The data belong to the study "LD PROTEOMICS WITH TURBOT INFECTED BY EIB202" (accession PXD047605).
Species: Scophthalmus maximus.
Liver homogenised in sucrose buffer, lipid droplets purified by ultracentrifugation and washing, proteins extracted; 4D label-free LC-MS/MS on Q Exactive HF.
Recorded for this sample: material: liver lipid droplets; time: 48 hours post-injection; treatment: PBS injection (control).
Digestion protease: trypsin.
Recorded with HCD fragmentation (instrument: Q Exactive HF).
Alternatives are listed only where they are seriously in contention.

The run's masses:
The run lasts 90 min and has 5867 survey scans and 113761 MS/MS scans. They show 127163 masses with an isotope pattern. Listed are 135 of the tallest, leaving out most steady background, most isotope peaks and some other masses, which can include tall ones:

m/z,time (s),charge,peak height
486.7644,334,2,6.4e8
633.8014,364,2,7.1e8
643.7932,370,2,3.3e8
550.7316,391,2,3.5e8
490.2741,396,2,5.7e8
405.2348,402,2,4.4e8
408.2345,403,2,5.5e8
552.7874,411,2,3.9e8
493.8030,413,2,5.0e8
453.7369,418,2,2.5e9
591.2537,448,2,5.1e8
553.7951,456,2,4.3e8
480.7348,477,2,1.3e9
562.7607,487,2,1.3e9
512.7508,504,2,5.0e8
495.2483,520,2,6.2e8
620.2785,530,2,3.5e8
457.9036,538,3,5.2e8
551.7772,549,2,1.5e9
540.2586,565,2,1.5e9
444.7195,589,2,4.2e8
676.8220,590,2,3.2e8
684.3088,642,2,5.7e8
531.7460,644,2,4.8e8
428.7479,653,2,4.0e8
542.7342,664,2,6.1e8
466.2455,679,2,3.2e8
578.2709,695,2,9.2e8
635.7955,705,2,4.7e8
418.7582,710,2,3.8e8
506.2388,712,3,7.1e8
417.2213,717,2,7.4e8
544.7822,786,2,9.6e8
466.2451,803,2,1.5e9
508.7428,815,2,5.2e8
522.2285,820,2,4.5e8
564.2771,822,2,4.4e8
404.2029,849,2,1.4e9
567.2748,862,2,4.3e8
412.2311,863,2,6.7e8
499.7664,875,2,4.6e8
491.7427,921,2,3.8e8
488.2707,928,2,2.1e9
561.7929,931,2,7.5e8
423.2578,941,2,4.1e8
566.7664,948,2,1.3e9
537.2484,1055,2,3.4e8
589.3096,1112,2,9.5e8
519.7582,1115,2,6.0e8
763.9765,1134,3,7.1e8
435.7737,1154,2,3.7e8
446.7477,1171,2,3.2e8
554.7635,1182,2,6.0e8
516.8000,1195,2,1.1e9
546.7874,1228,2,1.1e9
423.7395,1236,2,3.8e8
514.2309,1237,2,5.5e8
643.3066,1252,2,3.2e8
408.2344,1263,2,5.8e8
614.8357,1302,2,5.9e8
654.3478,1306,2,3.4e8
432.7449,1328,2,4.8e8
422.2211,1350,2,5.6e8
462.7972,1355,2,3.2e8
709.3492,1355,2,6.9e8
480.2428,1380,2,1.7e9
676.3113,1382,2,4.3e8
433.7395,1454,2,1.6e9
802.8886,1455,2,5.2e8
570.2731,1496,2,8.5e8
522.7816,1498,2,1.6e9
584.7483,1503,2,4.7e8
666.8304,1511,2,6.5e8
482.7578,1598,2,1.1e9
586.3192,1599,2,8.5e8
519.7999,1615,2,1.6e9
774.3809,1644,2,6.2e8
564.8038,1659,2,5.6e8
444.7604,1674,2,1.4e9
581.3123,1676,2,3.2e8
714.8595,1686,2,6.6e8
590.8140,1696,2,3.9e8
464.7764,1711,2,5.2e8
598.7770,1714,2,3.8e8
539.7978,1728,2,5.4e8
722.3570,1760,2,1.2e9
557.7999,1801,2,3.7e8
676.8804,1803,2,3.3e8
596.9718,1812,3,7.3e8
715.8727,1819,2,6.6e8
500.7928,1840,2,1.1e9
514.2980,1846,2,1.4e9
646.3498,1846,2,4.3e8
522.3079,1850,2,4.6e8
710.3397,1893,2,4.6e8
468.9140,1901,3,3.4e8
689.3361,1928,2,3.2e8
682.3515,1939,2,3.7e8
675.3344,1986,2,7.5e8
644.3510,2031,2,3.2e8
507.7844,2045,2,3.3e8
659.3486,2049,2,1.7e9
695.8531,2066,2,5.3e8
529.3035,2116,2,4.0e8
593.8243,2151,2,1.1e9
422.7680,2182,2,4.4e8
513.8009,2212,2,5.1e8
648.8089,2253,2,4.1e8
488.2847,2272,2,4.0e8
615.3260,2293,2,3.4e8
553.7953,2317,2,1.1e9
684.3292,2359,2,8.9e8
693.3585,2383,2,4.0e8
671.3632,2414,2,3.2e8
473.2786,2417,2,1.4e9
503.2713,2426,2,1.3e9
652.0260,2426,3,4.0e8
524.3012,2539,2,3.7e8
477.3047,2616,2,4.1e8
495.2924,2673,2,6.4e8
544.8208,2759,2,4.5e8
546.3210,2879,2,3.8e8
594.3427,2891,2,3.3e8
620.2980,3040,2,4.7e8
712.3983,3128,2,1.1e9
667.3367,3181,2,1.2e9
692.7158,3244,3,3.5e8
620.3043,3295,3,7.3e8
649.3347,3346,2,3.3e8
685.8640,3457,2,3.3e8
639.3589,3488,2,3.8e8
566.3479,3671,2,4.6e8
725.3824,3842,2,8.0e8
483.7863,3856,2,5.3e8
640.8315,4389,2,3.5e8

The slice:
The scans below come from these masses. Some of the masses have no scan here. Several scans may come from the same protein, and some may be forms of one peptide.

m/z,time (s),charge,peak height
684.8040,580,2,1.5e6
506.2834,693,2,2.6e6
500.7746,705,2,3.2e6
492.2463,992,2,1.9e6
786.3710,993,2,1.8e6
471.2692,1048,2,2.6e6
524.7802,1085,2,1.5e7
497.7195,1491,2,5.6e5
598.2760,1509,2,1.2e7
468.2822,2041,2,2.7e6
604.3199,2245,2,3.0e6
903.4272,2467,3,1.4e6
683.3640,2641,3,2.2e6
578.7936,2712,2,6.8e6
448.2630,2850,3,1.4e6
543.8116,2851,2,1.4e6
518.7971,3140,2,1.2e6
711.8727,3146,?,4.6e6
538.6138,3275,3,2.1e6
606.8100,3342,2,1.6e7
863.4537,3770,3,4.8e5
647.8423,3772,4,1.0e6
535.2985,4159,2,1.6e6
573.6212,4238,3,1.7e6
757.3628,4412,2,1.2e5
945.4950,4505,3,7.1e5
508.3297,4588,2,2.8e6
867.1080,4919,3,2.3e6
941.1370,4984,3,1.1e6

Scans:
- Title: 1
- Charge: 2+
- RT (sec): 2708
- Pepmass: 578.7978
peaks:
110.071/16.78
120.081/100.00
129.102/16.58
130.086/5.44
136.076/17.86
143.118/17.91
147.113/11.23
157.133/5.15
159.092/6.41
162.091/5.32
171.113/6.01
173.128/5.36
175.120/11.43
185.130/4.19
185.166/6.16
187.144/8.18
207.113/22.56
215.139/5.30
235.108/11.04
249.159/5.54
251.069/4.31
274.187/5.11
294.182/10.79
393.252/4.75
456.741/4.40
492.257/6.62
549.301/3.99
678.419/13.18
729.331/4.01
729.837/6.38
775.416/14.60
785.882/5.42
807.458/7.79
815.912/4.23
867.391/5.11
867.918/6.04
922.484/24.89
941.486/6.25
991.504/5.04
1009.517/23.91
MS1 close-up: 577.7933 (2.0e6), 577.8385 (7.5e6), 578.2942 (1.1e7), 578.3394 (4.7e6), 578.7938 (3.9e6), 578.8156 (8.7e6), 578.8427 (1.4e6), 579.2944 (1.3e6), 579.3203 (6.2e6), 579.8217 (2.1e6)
What each peak is:
- 147.113: y1+ +K
- 294.182: y2+ +F
- 393.252: y3+ +V
- 678.419: y6+ +TLA
- 807.458: y7+ +E
- 922.484: y8+ +D
- 1009.517: y9+ +S
- 235.108: b2+ +FS
- 129.102: y1-H2O+
- 130.086: y1-NH3+
- 991.504: y9-H2O+
- 207.113: a2+
- 143.118: internal AV-CO
- 157.133: internal LA-CO
- 171.113: internal AV
- 185.130: internal LA
- 187.144: internal TL-CO
- 215.139: internal TL
- 120.081: immonium F
Ranked matches: {"FSDETLAVFK": "very strong, 99%"}

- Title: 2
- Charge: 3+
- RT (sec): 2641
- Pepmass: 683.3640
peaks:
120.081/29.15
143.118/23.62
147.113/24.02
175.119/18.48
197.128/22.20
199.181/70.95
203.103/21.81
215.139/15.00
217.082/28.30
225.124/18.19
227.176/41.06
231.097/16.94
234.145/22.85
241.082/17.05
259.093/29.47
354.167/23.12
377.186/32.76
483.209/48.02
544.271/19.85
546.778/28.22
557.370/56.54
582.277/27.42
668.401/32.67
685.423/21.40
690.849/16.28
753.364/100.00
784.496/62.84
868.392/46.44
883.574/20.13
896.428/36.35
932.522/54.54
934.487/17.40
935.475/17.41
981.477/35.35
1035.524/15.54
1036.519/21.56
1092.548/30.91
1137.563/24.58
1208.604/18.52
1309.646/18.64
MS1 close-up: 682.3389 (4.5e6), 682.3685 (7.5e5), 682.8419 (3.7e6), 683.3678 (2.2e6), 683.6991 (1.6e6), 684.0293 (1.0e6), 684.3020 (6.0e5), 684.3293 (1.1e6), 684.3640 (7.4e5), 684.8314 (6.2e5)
What each peak is:
- 175.119: y1+ +R
- 753.364: y6+
- 377.186: y6++
- 868.392: y7+ +D
- 981.477: y8+ +I
- 1208.604: y11+ +GGI
- 1309.646: y12+ +T
- 690.849: y13++ +A
- 227.176: b2+ +LL
- 668.401: b6+
- 199.181: a2+
Ranked matches: {"LLEAQIATGGIIDPQESHR": "strong, 90%"}

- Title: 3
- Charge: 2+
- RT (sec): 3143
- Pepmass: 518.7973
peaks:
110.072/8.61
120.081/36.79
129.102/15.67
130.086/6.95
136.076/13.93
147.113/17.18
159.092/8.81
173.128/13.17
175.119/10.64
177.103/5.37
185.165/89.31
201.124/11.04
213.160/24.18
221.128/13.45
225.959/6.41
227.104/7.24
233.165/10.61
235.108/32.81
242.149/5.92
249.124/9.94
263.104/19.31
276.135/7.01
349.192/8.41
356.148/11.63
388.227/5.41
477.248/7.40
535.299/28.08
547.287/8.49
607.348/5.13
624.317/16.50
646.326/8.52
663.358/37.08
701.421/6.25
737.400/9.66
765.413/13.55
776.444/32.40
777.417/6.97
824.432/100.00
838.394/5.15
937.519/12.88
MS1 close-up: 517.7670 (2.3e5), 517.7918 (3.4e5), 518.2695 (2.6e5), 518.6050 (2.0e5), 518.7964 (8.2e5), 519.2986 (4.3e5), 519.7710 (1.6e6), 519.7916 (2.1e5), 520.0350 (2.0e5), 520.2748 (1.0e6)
What each peak is:
- 147.113: y1+ +K
- 349.192: y3+ +AM
- 477.248: y4+ +Q
- 624.317: y5+ +F
- 737.400: y6+ +L
- 824.432: y7+ +S
- 937.519: y8+ +I
- 213.160: b2+ +VI
- 129.102: y1-H2O+
- 130.086: y1-NH3+
- 185.165: a2+
- 173.128: internal IS-CO
- 201.124: internal IS
- 276.135: internal FQ
- 120.081: immonium F
Ranked matches: {"VISLFQAMK": "very strong, 99%"}

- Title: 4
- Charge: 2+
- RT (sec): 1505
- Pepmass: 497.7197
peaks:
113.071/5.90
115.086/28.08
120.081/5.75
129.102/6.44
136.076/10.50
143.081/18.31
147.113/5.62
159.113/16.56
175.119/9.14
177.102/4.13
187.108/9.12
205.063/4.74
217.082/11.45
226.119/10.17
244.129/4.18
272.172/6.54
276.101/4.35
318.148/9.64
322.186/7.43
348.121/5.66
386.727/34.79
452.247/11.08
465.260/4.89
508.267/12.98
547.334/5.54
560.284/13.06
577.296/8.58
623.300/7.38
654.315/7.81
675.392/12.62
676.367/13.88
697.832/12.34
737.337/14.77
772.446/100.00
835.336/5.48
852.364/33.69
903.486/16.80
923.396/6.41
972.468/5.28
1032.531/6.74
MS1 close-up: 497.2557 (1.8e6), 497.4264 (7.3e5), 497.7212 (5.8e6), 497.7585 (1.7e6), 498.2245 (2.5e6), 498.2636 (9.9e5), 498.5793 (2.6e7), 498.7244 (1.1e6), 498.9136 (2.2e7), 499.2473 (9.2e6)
What each peak is:
- 175.119: y1+ +R
- 322.186: y2+ +F
- 508.267: y3+ +W
- 737.337: y5+ +ND
- 852.364: y6+ +D
- 923.396: y7+ +A
- 143.081: b2+ +AA
- 835.336: y6-NH3+
- 115.086: a2+
- 120.081: immonium F
Ranked matches: {"AADNDWFR": "strong, 90%"}
Further peaks fit a co-eluting peptide: VSGMSEMPGAFKPR, 3+, precursor 498.58. Ions: b2+ 187.108, b3+ 244.129, y2+ 272.172, y4+ 547.334, y6+ 675.392, y7+ 772.446, y8+ 903.486, y9+ 1032.531

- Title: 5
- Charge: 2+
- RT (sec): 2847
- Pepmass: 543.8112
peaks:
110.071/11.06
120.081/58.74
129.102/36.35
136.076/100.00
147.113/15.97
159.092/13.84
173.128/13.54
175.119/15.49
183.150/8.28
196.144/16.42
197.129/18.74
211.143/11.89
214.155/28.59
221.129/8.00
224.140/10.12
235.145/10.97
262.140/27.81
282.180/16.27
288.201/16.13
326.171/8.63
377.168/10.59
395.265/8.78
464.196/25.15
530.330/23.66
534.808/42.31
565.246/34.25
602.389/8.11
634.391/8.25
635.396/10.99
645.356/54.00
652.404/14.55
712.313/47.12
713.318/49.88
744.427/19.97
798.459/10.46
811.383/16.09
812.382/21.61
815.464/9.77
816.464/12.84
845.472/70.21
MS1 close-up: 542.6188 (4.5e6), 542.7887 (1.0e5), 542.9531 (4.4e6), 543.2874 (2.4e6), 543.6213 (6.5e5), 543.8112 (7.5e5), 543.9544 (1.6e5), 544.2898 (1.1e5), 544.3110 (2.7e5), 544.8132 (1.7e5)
What each peak is:
- 175.119: y1+ +R
- 288.201: y2+ +L
- 530.330: y4+ +EL
- 645.356: y5+ +D
- 744.427: y6+ +V
- 845.472: y7+ +T
- 224.140: b2-H2O+
- 326.171: b3-NH3+
- 214.155: a2+
- 534.808: precursor-H2O++
Ranked matches: {"QITVDELLR": "very strong, 99%"}
Further peaks fit a co-eluting peptide: EKPLALYVFTSDDK, 3+, precursor 542.62. Ions: y1+ 147.113, y2+ 262.140, y3+ 377.168, y4+ 464.196, y5+ 565.246, b6+ 652.404, y6+ 712.313, y7+ 811.383, b7+ 815.464

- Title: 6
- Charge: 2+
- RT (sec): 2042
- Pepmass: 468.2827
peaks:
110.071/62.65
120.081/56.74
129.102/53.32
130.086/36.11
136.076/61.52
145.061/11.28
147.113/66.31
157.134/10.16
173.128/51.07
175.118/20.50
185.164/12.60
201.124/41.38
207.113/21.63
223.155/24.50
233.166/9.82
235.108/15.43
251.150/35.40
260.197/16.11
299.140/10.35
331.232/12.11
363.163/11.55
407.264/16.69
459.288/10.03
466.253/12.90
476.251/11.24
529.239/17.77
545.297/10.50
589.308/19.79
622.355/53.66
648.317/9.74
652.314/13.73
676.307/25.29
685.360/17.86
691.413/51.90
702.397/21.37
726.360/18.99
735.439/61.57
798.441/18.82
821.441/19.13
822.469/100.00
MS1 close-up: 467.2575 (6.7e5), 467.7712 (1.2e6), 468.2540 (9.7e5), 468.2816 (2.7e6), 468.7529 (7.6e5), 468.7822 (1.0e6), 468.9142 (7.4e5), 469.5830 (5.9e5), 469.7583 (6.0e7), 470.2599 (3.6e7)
What each peak is:
- 147.113: y1+ +K
- 260.197: y2+ +I
- 331.232: y3+ +A
- 459.288: y4+ +Q
- 622.355: y5+ +Y
- 735.439: y6+ +I
- 822.469: y7+ +S
- 201.124: b2+ +LS
- 129.102: y1-H2O+
- 130.086: y1-NH3+
- 173.128: a2+
- 363.163: internal YQA
- 476.251: internal IYQA
- 136.076: immonium Y
Ranked matches: {"LSIYQAIK": "very strong, 99%"}

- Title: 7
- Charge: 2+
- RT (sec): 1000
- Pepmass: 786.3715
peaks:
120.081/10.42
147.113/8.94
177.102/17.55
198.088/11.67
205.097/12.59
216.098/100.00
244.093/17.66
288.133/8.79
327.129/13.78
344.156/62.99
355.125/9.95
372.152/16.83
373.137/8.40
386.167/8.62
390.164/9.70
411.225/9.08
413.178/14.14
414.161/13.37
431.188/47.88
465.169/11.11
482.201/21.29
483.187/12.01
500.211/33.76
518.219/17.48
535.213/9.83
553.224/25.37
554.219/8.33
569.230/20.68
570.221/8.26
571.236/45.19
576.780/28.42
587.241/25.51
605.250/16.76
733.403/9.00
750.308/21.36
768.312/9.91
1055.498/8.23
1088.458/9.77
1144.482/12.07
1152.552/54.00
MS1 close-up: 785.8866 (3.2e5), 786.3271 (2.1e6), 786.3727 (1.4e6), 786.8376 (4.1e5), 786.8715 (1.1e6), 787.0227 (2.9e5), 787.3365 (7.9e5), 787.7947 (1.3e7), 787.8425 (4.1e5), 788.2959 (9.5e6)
What each peak is:
- 147.113: y1+ +K
- 411.225: y3+ +TY
- 1055.498: y9+
- 1152.552: y10+ +P
- 576.780: y10++
- 205.097: b2+ +GF
- 288.133: b3-H2O+
- 500.211: b5-NH3+
- 1144.482: b11-NH3+
- 177.102: a2+
- 120.081: immonium F
Ranked matches: {"GFTNPNTNESVTYK": "strong, 90%"}

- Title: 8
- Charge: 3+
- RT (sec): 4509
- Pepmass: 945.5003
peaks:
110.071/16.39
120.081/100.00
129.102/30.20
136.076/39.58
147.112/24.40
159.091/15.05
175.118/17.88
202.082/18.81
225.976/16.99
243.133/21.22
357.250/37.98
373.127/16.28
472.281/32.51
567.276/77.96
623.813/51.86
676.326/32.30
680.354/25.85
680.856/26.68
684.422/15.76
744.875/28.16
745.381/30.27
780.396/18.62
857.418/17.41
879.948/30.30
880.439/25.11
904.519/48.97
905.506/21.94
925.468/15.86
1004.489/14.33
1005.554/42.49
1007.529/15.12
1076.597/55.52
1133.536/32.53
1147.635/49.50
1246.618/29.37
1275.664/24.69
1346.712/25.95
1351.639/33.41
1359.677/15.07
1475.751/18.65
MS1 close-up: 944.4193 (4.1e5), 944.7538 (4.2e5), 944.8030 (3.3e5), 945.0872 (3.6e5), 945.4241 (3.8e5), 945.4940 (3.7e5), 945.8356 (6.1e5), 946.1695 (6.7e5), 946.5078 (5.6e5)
What each peak is:
- 147.112: y1+ +K
- 357.250: y3+ +PI
- 472.281: y4+ +D
- 684.422: y6+ +VI
- 904.519: y8+ +GY
- 1005.554: y9+ +T
- 1076.597: y10+ +A
- 1147.635: y11+ +A
- 1346.712: y13+ +AQ
- 1475.751: y14+ +E
- 857.418: b8+
- 1004.489: b9+ +F
- 1133.536: b10+ +E
- 567.276: b10++
- 1246.618: b11+ +L
- 623.813: b11++
- 680.354: b12++ +L
- 744.875: b13++ +E
- 780.396: b14++ +A
- 879.948: b16++ +QA
- 129.102: y1-H2O+
- 243.133: internal EL
- 120.081: immonium F
- 136.076: immonium Y
- 680.856: b12++ iso1
- 745.381: b13++ iso1
Ranked matches: {"NM(ox)IRPGTAFELLEAQAATGYVIDPIK": "very strong, 99%"}

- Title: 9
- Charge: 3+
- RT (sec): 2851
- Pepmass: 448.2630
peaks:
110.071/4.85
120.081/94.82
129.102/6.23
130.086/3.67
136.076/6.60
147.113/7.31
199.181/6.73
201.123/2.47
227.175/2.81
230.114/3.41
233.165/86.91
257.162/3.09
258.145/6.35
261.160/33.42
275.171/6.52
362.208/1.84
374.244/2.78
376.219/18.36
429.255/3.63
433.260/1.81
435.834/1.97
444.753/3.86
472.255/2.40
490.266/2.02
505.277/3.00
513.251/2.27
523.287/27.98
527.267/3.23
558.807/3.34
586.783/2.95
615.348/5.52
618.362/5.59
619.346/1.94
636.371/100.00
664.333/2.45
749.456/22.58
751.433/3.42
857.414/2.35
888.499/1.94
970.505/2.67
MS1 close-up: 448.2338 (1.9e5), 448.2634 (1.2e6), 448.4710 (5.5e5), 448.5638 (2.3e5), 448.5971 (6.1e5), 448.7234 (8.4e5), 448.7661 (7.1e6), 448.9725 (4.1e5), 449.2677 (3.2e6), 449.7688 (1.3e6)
What each peak is:
- 147.113: y1+ +K
- 751.433: y6+
- 376.219: y6++
- 888.499: y7+ +H
- 444.753: y7++
- 558.807: y9++ +DL
- 615.348: y10++ +I
- 227.175: b2+ +II
- 970.505: b8+
- 129.102: y1-H2O+
- 130.086: y1-NH3+
- 199.181: a2+
- 110.071: immonium H
- 136.076: immonium Y
Ranked matches: {"IIDLHTYNLLK": "strong, 90%"}

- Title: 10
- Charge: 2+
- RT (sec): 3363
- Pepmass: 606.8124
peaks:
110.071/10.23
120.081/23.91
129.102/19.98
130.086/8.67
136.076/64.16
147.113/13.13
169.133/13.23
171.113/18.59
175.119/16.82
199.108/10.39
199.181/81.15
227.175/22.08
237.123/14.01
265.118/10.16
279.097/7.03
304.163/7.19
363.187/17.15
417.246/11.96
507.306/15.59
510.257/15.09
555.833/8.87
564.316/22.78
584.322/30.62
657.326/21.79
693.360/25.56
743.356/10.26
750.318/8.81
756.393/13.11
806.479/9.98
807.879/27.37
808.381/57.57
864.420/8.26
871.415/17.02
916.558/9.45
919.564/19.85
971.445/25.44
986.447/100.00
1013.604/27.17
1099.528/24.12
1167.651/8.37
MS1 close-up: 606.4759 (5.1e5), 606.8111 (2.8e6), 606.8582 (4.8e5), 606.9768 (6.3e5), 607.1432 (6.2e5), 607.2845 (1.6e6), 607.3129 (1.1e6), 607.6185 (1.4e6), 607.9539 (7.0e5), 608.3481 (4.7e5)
What each peak is:
- 147.113: y1+ +K
- 363.187: y3+ +SE
- 510.257: y4+ +F
- 657.326: y5+ +F
- 756.393: y6+ +V
- 871.415: y7+ +D
- 986.447: y8+ +D
- 1099.528: y9+ +L
- 227.175: b2+ +LL
- 129.102: y1-H2O+
- 130.086: y1-NH3+
- 199.181: a2+
- 120.081: immonium F
Ranked matches: {"LLDDVFFSEK": "very strong, 99%"}
Further peaks fit a co-eluting peptide: TYVQEEVYDEFLER, 3+, precursor 607.28. Ions: y1+ 175.119, b2+ 265.118, y2+ 304.163, y3+ 417.246, y4+ 564.316, y5+ 693.360, y6+ 808.381, y7+ 971.445

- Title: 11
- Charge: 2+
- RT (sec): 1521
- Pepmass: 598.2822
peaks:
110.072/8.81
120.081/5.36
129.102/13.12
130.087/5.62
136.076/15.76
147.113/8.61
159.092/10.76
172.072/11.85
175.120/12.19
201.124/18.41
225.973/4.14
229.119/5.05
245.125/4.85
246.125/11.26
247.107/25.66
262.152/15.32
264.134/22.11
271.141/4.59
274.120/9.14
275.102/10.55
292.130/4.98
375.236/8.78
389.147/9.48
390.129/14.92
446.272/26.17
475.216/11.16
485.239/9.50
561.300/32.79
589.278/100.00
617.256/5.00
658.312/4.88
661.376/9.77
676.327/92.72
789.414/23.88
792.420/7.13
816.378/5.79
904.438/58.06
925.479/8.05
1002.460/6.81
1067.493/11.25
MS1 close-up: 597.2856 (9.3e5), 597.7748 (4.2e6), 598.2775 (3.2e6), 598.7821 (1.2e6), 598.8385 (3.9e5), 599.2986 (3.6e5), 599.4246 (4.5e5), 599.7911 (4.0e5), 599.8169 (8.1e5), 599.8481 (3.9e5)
What each peak is:
- 175.120: y1+ +R
- 262.152: y2+ +S
- 375.236: y3+ +I
- 446.272: y4+ +A
- 561.300: y5+ +D
- 676.327: y6+ +D
- 789.414: y7+ +I
- 904.438: y8+ +D
- 1067.493: y9+ +Y
- 292.130: b2+ +QY
- 245.125: y2-NH3+
- 658.312: y6-H2O+
- 274.120: b2-H2O+
- 275.102: b2-NH3+
- 389.147: b3-H2O+
- 390.129: b3-NH3+
- 617.256: b5-H2O+
- 264.134: a2+
- 589.278: precursor-H2O++
- 201.124: internal IS
- 229.119: internal DI
- 136.076: immonium Y
Ranked matches: {"QYDIDDAISR": "very strong, 99%"}

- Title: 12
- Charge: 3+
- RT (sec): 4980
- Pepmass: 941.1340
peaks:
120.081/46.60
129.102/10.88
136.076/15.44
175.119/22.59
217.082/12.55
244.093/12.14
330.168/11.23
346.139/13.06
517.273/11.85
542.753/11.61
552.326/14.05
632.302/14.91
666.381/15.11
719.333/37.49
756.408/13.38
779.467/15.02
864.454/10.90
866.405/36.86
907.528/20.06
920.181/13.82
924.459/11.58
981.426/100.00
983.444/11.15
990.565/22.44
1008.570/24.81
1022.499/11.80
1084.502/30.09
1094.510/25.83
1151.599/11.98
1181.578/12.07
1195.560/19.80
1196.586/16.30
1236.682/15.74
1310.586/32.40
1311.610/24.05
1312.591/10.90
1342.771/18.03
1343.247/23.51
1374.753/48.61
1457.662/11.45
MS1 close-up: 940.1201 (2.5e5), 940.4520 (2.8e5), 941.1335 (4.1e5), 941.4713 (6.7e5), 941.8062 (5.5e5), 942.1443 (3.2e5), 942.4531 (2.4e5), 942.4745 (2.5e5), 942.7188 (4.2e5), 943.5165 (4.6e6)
What each peak is:
- 175.119: y1+ +R
- 517.273: y4+ +NEV
- 632.302: y5+ +D
- 719.333: y6+ +S
- 866.405: y7+ +F
- 981.426: y8+ +D
- 1094.510: y9+ +I
- 1195.560: y10+ +T
- 1310.586: y11+ +D
- 1457.662: y12+ +F
- 666.381: b6+
- 779.467: b7+ +L
- 907.528: b9+ +GA
- 1008.570: b10+ +T
- 1236.682: b12+ +LD
- 990.565: b10-H2O+
- 217.082: internal DT
- 244.093: internal EN
- 330.168: internal TLD
- 120.081: immonium F
Ranked matches: {"IPVLENLGATLDQFDTIDFSDNEVR": "very strong, 99%"}

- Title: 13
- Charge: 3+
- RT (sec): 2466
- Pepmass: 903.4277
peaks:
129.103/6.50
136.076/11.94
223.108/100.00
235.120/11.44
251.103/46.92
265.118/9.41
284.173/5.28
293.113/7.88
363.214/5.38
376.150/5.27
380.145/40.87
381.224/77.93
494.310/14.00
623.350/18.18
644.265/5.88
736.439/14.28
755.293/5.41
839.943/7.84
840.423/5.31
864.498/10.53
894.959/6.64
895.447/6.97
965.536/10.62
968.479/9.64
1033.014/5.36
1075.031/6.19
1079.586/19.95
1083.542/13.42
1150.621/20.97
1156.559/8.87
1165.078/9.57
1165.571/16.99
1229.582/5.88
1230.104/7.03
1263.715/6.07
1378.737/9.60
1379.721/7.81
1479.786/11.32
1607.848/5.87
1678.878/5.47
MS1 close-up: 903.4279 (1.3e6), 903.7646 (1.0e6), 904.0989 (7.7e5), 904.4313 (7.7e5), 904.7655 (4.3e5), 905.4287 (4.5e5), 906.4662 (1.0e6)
What each peak is:
- 284.173: y2+ +HK
- 381.224: y3+ +P
- 494.310: y4+ +I
- 623.350: y5+ +E
- 736.439: y6+ +I
- 864.498: y7+ +Q
- 965.536: y8+ +T
- 1079.586: y9+ +N
- 1150.621: y10+ +A
- 1263.715: y11+ +L
- 1378.737: y12+ +D
- 1479.786: y13+ +T
- 1607.848: y14+ +Q
- 1678.878: y15+ +A
- 839.943: y15++
- 1033.014: y18++ +EEQ
- 1083.542: y19++ +T
- 1165.078: y20++ +Y
- 1229.582: y21++ +E
- 251.103: b2+ +SY
- 380.145: b3+ +E
- 644.265: b5+ +YT
- 129.103: y1-H2O+
- 363.214: y3-H2O+
- 894.959: y16-H2O++
- 895.447: y16-NH3++
- 1075.031: y19-NH3++
- 1156.559: y20-NH3++
- 755.293: b6-H2O+
- 223.108: a2+
- 235.120: internal PH
- 265.118: internal YT
- 293.113: internal YE
- 136.076: immonium Y
- 1165.571: y20++ iso1
Ranked matches: {"SYEYTEEQAQTDLANTQIEIPHK": "very strong, 99%"}

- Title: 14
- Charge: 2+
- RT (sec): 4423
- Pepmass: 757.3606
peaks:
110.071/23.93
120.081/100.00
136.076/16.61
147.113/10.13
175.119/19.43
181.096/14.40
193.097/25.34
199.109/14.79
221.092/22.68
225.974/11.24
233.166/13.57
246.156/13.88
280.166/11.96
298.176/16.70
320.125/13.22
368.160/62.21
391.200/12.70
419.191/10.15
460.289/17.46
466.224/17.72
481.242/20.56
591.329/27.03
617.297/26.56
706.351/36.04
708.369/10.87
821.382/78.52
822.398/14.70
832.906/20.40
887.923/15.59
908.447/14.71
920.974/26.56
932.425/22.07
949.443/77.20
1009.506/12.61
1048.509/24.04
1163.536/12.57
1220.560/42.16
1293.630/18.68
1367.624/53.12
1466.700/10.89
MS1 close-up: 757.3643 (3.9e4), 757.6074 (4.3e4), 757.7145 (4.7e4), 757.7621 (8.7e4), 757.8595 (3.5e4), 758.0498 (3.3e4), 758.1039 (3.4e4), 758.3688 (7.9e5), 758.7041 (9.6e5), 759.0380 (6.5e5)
What each peak is: nothing assigned
Ranked matches: unidentified

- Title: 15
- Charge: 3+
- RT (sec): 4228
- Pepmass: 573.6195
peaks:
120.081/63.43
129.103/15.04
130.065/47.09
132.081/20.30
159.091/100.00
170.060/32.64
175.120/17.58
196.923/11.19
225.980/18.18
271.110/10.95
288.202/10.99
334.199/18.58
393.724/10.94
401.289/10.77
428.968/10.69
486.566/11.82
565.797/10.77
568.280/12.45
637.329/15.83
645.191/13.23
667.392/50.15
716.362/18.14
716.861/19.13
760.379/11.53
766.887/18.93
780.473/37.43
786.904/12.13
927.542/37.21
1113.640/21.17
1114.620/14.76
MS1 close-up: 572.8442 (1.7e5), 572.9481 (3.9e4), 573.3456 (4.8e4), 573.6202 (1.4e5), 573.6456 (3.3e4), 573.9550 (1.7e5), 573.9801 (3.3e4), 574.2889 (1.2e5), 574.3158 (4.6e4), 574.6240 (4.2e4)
What each peak is:
- 175.120: y1+ +R
- 288.202: y2+ +L
- 401.289: y3+ +L
- 667.392: y5+ +HE
- 334.199: y5++
- 780.473: y6+ +I
- 927.542: y7+ +F
- 637.329: y9++ +C(cam)W
- 716.362: y11++ +GT
- 766.887: y12++ +T
- 120.081: immonium F
- 159.091: immonium W
- 716.861: y11++ iso1
Ranked matches: {"WTGTC(cam)WFIHELLR": "very strong, 99%"}

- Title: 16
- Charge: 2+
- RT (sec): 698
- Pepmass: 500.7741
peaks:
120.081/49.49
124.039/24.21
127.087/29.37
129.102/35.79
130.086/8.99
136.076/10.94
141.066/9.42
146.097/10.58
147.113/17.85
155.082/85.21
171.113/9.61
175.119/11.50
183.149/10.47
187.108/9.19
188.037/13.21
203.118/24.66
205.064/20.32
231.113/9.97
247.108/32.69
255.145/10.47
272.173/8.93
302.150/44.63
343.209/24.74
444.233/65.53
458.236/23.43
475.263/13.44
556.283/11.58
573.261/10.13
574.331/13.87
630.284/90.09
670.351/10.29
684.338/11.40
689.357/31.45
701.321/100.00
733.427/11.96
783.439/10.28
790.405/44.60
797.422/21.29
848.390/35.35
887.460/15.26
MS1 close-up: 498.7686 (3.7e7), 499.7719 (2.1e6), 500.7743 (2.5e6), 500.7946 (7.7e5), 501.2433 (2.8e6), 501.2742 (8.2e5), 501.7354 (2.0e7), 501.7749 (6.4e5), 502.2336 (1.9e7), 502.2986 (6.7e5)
What each peak is:
- 175.119: y1+ +R
- 475.263: y4+ +ATQ
- 574.331: y5+ +V
- 689.357: y6+ +D
- 790.405: y7+ +T
- 887.460: y8+ +P
- 444.233: y8++
- 458.236: y4-NH3+
- 183.149: a2+
Ranked matches: {"LPTDVATQR": "very strong, 99%"}

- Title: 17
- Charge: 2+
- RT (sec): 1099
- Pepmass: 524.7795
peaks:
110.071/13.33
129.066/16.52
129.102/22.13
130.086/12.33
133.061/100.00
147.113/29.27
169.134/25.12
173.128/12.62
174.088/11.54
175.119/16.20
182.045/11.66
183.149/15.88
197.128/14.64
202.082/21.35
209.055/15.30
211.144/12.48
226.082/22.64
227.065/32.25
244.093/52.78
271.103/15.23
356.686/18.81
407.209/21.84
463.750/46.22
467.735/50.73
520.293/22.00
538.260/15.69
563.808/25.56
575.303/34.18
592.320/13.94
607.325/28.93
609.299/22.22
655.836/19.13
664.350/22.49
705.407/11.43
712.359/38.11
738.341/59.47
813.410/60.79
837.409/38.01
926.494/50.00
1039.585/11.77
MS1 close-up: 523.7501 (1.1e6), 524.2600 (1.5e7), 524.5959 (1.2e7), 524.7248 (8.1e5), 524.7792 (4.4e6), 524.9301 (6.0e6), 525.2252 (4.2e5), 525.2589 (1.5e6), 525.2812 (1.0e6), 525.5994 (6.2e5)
What each peak is:
- 175.119: y1+ +R
- 538.260: y4+ +AYE
- 609.299: y5+ +A
- 738.341: y6+ +E
- 837.409: y7+ +V
- 467.735: y8++ +P
- 211.144: b2+ +LP
- 183.149: a2+
Ranked matches: {"LPVEAAYER isolated at M+1": "very strong, 99%"}

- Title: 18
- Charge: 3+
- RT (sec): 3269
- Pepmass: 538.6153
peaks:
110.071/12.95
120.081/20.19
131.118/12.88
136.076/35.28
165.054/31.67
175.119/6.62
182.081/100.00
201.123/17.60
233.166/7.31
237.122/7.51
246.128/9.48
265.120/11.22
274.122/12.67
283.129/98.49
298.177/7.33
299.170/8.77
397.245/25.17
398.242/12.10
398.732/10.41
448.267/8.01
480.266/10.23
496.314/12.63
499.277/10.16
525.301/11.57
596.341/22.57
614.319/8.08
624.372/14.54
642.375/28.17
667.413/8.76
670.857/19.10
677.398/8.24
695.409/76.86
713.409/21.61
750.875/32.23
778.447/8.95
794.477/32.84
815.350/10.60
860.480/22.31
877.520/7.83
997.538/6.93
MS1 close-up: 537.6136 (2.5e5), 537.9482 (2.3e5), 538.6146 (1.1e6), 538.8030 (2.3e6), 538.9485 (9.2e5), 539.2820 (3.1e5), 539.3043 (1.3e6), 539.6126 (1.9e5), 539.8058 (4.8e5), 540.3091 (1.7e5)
What each peak is:
- 175.119: y1+ +R
- 642.375: y5+
- 713.409: y6+ +A
- 860.480: y7+ +F
- 997.538: y8+ +H
- 499.277: y8++
- 614.319: y10++ +TE
- 670.857: y11++ +L
- 750.875: y12++ +C(cam)
- 274.122: b2+ +IC(cam)
- 246.128: a2+
- 110.071: immonium H
- 120.081: immonium F
Ranked matches: {"IC(cam)LTEHFAPLWAR": "very strong, 99%"}

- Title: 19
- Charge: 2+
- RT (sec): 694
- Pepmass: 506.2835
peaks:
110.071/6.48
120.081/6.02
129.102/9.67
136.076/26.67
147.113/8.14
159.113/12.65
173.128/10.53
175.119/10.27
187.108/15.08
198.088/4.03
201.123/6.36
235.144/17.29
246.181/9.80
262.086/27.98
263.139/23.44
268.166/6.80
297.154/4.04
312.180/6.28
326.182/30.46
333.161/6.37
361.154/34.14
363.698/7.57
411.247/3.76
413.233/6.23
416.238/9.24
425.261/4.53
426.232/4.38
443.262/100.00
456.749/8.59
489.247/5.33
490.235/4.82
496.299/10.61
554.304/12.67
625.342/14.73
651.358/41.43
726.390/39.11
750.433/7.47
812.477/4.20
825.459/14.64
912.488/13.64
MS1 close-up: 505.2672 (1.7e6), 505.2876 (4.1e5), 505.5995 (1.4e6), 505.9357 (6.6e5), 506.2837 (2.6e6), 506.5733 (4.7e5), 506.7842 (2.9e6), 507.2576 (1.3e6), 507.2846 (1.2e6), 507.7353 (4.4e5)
What each peak is:
- 175.119: y1+ +R
- 312.180: y2+ +H
- 425.261: y3+ +I
- 496.299: y4+ +A
- 625.342: y5+ +E
- 726.390: y6+ +T
- 363.698: y6++
- 825.459: y7+ +V
- 413.233: y7++
- 912.488: y8+ +S
- 456.749: y8++
- 187.108: b2+ +VS
- 268.166: b3-H2O+
- 159.113: a2+
- 110.071: immonium H
Ranked matches: {"VSVTEAIHR": "very strong, 99%"}

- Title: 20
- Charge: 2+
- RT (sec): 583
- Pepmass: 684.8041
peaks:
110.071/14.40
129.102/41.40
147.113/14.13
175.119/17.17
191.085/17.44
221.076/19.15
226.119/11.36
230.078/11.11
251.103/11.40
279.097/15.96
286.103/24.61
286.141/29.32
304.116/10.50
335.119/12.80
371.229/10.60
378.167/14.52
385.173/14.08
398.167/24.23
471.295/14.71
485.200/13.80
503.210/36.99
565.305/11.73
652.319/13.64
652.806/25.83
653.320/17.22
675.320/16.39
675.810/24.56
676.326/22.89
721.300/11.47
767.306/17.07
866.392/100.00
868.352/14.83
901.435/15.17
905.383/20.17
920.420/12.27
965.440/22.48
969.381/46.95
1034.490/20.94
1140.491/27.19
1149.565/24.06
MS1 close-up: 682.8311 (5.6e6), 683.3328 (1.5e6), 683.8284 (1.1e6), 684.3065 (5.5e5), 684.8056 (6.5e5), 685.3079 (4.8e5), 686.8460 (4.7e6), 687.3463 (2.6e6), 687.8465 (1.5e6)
What each peak is:
- 147.113: y1+ +K
- 721.300: y6+
- 868.352: y7+ +M(ox)
- 969.381: y8+ +T
- 485.200: y8++
- 286.141: b3+ +IDG
- 129.102: y1-H2O+
- 905.383: y8-CH4SO+
Ranked matches: {"IDGITM(ox)EDSNEK isolated at M+1": "strong, 85%"}

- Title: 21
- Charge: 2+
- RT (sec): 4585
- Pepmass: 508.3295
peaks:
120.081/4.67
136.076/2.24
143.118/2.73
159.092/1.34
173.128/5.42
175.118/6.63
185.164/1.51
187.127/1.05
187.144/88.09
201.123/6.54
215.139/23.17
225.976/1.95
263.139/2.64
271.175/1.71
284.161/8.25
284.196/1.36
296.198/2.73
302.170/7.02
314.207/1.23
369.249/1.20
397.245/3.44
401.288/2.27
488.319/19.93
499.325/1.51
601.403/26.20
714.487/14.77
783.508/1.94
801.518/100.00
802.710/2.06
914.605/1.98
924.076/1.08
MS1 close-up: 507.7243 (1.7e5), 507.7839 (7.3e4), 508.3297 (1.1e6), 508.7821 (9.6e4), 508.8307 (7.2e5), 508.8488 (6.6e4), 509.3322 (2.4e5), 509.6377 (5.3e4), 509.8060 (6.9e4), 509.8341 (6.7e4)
What each peak is:
- 175.118: y1+ +R
- 401.288: y3+ +LL
- 488.319: y4+ +S
- 601.403: y5+ +L
- 714.487: y6+ +L
- 801.518: y7+ +S
- 914.605: y8+ +L
- 215.139: b2+ +TL
- 302.170: b3+ +S
- 271.175: y2-NH3+
- 783.508: y7-H2O+
- 284.161: b3-H2O+
- 397.245: b4-H2O+
- 187.144: a2+
- 499.325: precursor-H2O++
- 173.128: internal LS-CO
- 201.123: internal LS
- 296.198: internal LSL-H2O
- 314.207: internal LSL
Ranked matches: {"TLSLLSLLR": "very strong, 98%"}

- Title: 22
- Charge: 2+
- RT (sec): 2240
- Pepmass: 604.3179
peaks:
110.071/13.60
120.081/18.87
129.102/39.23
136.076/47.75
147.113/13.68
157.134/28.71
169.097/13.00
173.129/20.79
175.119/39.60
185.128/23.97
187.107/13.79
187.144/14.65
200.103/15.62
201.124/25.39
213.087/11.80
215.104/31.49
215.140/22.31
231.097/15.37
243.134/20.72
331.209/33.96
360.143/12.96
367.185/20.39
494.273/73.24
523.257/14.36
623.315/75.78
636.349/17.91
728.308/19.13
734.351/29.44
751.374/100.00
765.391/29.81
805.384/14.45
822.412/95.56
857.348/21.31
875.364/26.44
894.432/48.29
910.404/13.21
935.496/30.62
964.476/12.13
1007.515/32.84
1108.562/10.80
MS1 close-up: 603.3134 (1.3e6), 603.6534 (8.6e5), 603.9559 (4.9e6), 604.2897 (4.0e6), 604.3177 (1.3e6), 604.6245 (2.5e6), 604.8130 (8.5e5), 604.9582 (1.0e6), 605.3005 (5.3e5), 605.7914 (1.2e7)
What each peak is:
- 175.119: y1+ +R
- 523.257: y4+ +YNA
- 636.349: y5+ +L
- 765.391: y6+ +E
- 894.432: y7+ +E
- 1007.515: y8+ +I
- 1108.562: y9+ +T
- 201.124: b2+ +VT
- 173.129: a2+
- 136.076: immonium Y
Ranked matches: {"VTIEELYNAR": "very strong, 99%"}
Further peaks fit a co-eluting peptide: VDATEETELAQEYGVR, 3+, precursor 603.95. Ions: b2+ 215.104, y3+ 331.209, y4+ 494.273, y5+ 623.315, y6+ 751.374, y7+ 822.412, b8+ 875.364, y8+ 935.496

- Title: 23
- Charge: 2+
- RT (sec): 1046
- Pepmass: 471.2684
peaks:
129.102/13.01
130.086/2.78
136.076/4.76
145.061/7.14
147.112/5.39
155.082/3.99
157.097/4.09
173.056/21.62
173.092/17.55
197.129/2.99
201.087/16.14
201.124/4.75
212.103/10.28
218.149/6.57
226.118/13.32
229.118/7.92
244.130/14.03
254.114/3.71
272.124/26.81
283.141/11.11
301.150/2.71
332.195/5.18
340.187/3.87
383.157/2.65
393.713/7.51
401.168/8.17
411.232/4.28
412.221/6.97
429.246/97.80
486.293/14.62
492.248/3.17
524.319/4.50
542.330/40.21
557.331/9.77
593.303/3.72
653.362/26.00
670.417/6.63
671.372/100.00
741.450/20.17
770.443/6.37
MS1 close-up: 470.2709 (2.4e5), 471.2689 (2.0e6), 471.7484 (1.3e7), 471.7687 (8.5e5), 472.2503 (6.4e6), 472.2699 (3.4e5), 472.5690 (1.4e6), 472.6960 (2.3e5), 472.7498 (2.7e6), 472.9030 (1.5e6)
What each peak is:
- 147.112: y1+ +K
- 486.293: y4+ +PIE
- 557.331: y5+ +A
- 670.417: y6+ +L
- 741.450: y7+ +A
- 201.087: b2+ +AE
- 272.124: b3+ +A
- 129.102: y1-H2O+
- 130.086: y1-NH3+
- 254.114: b3-H2O+
- 173.092: a2+
- 244.130: a3+
- 340.187: internal PIE
Ranked matches: {"AEALAPIEK": "very strong, 99%"}
Further peaks fit a co-eluting peptide: DGVELPNAK, 2+, precursor 471.75. Ions: b2+ 173.056, y2+ 218.149, y3+ 332.195, b4+ 401.168, y4+ 429.246, y5+ 542.330, y6+ 671.372, y7+ 770.443

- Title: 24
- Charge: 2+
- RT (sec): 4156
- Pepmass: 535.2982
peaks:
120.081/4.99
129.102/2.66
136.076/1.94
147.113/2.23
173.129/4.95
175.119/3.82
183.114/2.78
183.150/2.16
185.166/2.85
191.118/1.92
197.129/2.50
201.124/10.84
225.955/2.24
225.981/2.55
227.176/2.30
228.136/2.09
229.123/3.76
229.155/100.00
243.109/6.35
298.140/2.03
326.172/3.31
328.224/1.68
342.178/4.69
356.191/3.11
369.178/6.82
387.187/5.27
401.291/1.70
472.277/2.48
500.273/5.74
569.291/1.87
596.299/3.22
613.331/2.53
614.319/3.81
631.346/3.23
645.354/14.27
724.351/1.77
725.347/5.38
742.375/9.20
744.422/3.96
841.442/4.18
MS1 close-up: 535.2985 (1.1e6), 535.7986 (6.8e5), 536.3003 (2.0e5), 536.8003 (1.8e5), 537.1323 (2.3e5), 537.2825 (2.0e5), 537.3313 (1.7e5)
Compared with scan 5, the neutral mass is about 17.03 Da lighter. The peaks in common include that scan's y1+, y5+ and y6+.
What each peak is:
- 175.119: y1+ +R
- 401.291: y3+ +LL
- 645.354: y5+ +DE
- 744.422: y6+ +V
- 326.172: b3+ +(pyro)-QIT
- 197.129: a2+
Ranked matches: {"(pyro)-QITVDELLR": "strong, 90%"}

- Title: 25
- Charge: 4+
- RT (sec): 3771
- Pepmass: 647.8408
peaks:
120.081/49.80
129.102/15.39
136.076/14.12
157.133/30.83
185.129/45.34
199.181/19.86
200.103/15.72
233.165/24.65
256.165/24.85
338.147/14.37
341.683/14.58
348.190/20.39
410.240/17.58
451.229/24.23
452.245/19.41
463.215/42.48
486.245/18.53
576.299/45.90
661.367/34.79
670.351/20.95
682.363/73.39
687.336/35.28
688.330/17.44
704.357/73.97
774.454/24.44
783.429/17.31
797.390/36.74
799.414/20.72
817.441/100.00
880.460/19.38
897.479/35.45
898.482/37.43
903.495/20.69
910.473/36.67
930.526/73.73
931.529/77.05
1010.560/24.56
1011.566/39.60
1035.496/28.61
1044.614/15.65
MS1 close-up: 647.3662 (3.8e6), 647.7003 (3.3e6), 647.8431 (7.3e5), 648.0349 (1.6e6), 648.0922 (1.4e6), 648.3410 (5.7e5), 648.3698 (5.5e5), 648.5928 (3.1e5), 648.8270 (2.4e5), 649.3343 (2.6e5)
What each peak is:
- 486.245: y4+
- 682.363: y6+ +PV
- 341.683: y6++
- 797.390: y7+ +D
- 910.473: y8+ +I
- 670.351: y13++
- 338.147: b3+ +EHA
- 451.229: b4+ +I
- 661.367: b6+ +PL
- 774.454: b7+ +L
- 903.495: b8+ +E
- 452.245: b8++
- 120.081: immonium F
Ranked matches: {"EHAIPLLEAQFTTGGIIDPVSSHR": "strong, 90%"}
Further peaks fit a co-eluting peptide: IAAATIGNANILLQIDNSK, 3+, precursor 647.37. Ions: b2+ 185.129, b3+ 256.165, y3+ 348.190, y4+ 463.215, y5+ 576.299, y6+ 704.357, y7+ 817.441, b10+ 897.479, y8+ 930.526, b11+ 1010.560

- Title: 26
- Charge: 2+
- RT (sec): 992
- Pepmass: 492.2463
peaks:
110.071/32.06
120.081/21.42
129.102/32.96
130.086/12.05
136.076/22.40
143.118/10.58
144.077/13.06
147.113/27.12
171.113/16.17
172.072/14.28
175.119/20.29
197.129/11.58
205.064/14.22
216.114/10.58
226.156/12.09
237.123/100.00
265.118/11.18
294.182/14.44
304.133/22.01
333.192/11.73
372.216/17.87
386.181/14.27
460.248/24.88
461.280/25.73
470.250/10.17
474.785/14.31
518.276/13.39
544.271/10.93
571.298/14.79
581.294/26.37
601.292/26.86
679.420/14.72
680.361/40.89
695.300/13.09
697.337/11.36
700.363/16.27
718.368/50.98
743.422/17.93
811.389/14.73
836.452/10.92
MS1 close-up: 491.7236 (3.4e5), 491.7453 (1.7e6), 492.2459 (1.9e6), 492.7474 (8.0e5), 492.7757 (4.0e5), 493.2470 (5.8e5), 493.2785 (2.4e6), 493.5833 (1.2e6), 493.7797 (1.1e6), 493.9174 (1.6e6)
What each peak is:
- 147.113: y1+ +K
- 294.182: y2+ +F
- 581.294: y5+ +GTE
- 680.361: y6+ +V
- 836.452: y8+ +GV
- 205.064: b2+ +M(ox)G
- 304.133: b3+ +V
- 129.102: y1-H2O+
- 130.086: y1-NH3+
- 460.248: precursor-CH4SO++
- 120.081: immonium F
Ranked matches: {"M(ox)GVVGTEFK": "very strong, 99%"}

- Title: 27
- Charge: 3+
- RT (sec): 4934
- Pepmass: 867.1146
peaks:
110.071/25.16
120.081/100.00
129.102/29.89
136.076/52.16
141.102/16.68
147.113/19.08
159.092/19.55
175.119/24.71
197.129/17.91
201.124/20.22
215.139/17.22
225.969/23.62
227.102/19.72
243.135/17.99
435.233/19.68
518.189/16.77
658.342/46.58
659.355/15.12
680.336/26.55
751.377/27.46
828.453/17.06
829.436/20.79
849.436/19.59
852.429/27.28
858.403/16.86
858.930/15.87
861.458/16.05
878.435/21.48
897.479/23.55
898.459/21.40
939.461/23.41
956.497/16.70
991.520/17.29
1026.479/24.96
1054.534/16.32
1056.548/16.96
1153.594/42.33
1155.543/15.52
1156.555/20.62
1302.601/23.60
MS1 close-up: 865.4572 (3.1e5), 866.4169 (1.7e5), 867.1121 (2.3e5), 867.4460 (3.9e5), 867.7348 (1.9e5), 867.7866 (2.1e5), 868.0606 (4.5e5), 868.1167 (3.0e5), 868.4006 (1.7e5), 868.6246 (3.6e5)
What each peak is:
- 147.113: y1+ +K
- 658.342: y6+
- 828.453: y8+ +AV
- 1056.548: y10+ +EV
- 1153.594: y11+ +P
- 991.520: y19++
- 243.135: b2+ +LE
- 129.102: y1-H2O+
- 897.479: b8-H2O+
- 215.139: a2+
- 120.081: immonium F
Ranked matches: {"LEFDIPVTFPDTAPEVAVPELDGK": "strong, 90%"}

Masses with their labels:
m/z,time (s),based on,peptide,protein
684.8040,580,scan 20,IDGITM(ox)EDSNEK isolated at M+1,pleca
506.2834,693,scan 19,VSVTEAIHR,pleca
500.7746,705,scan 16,LPTDVATQR,pleca
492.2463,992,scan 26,M(ox)GVVGTEFK,pleca
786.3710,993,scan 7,GFTNPNTNESVTYK,pleca
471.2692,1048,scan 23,AEALAPIEK,pleca
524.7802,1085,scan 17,LPVEAAYER isolated at M+1,pleca
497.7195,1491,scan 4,AADNDWFR,ufc1
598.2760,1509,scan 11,QYDIDDAISR,pleca
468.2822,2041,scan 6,LSIYQAIK,pleca
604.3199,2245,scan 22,VTIEELYNAR,pleca
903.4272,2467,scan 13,SYEYTEEQAQTDLANTQIEIPHK,pleca
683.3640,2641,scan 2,LLEAQIATGGIIDPQESHR,pleca
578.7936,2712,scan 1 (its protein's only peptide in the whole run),FSDETLAVFK,Death domain-containing protein (A0A6A4TNI3) (rests on one peptide)
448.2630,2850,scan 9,IIDLHTYNLLK,pleca
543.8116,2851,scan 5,QITVDELLR,pleca
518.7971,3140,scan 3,VISLFQAMK,pleca
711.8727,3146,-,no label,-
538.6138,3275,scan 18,IC(cam)LTEHFAPLWAR,ufc1
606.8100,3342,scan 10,LLDDVFFSEK,Proteasome subunit alpha type-4 (A0A6A4T351)
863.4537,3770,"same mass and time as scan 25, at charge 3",EHAIPLLEAQFTTGGIIDPVSSHR,pleca
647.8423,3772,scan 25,EHAIPLLEAQFTTGGIIDPVSSHR,pleca
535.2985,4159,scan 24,(pyro)-QITVDELLR,pleca
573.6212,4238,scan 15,WTGTC(cam)WFIHELLR,ufc1
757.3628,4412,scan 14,no label,-
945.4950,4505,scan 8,NM(ox)IRPGTAFELLEAQAATGYVIDPIK,pleca
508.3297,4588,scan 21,TLSLLSLLR,SNRPA1
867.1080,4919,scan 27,LEFDIPVTFPDTAPEVAVPELDGK,ufc1
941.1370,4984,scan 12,IPVLENLGATLDQFDTIDFSDNEVR,SNRPA1

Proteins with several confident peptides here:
- Scans 2, 3, 5, 6, 7, 8, 9, 11, 13, 16, 17, 19, 20, 22, 23, 24, 25 and 26: 17 peptides of Plectin (pleca, A0A8D3DEN5). These scans cover residues 3530-3549, 3632-3655, 3684-3697, 3719-3750, 3819-3839, 3950-3958, 3989-3997, 4062-4070, 4127-4152, 4164-4172, 4213-4240, 4373-4382 and 4464-4472 of its 4737 residues.
- Scans 4, 15, 18 and 27: 4 peptides of Ubiquitin-fold modifier-conjugating enzyme 1 (ufc1, A0A2U9CDV7). These scans cover residues 48-55, 65-77, 82-105 and 115-127 of its 171 residues.
- Scans 12 and 21: 2 peptides of Putative U2 small nuclear ribonucleoprotein A (SNRPA1, A0A2U9BDQ4). These scans cover residues 31-55 and 114-122 of its 291 residues.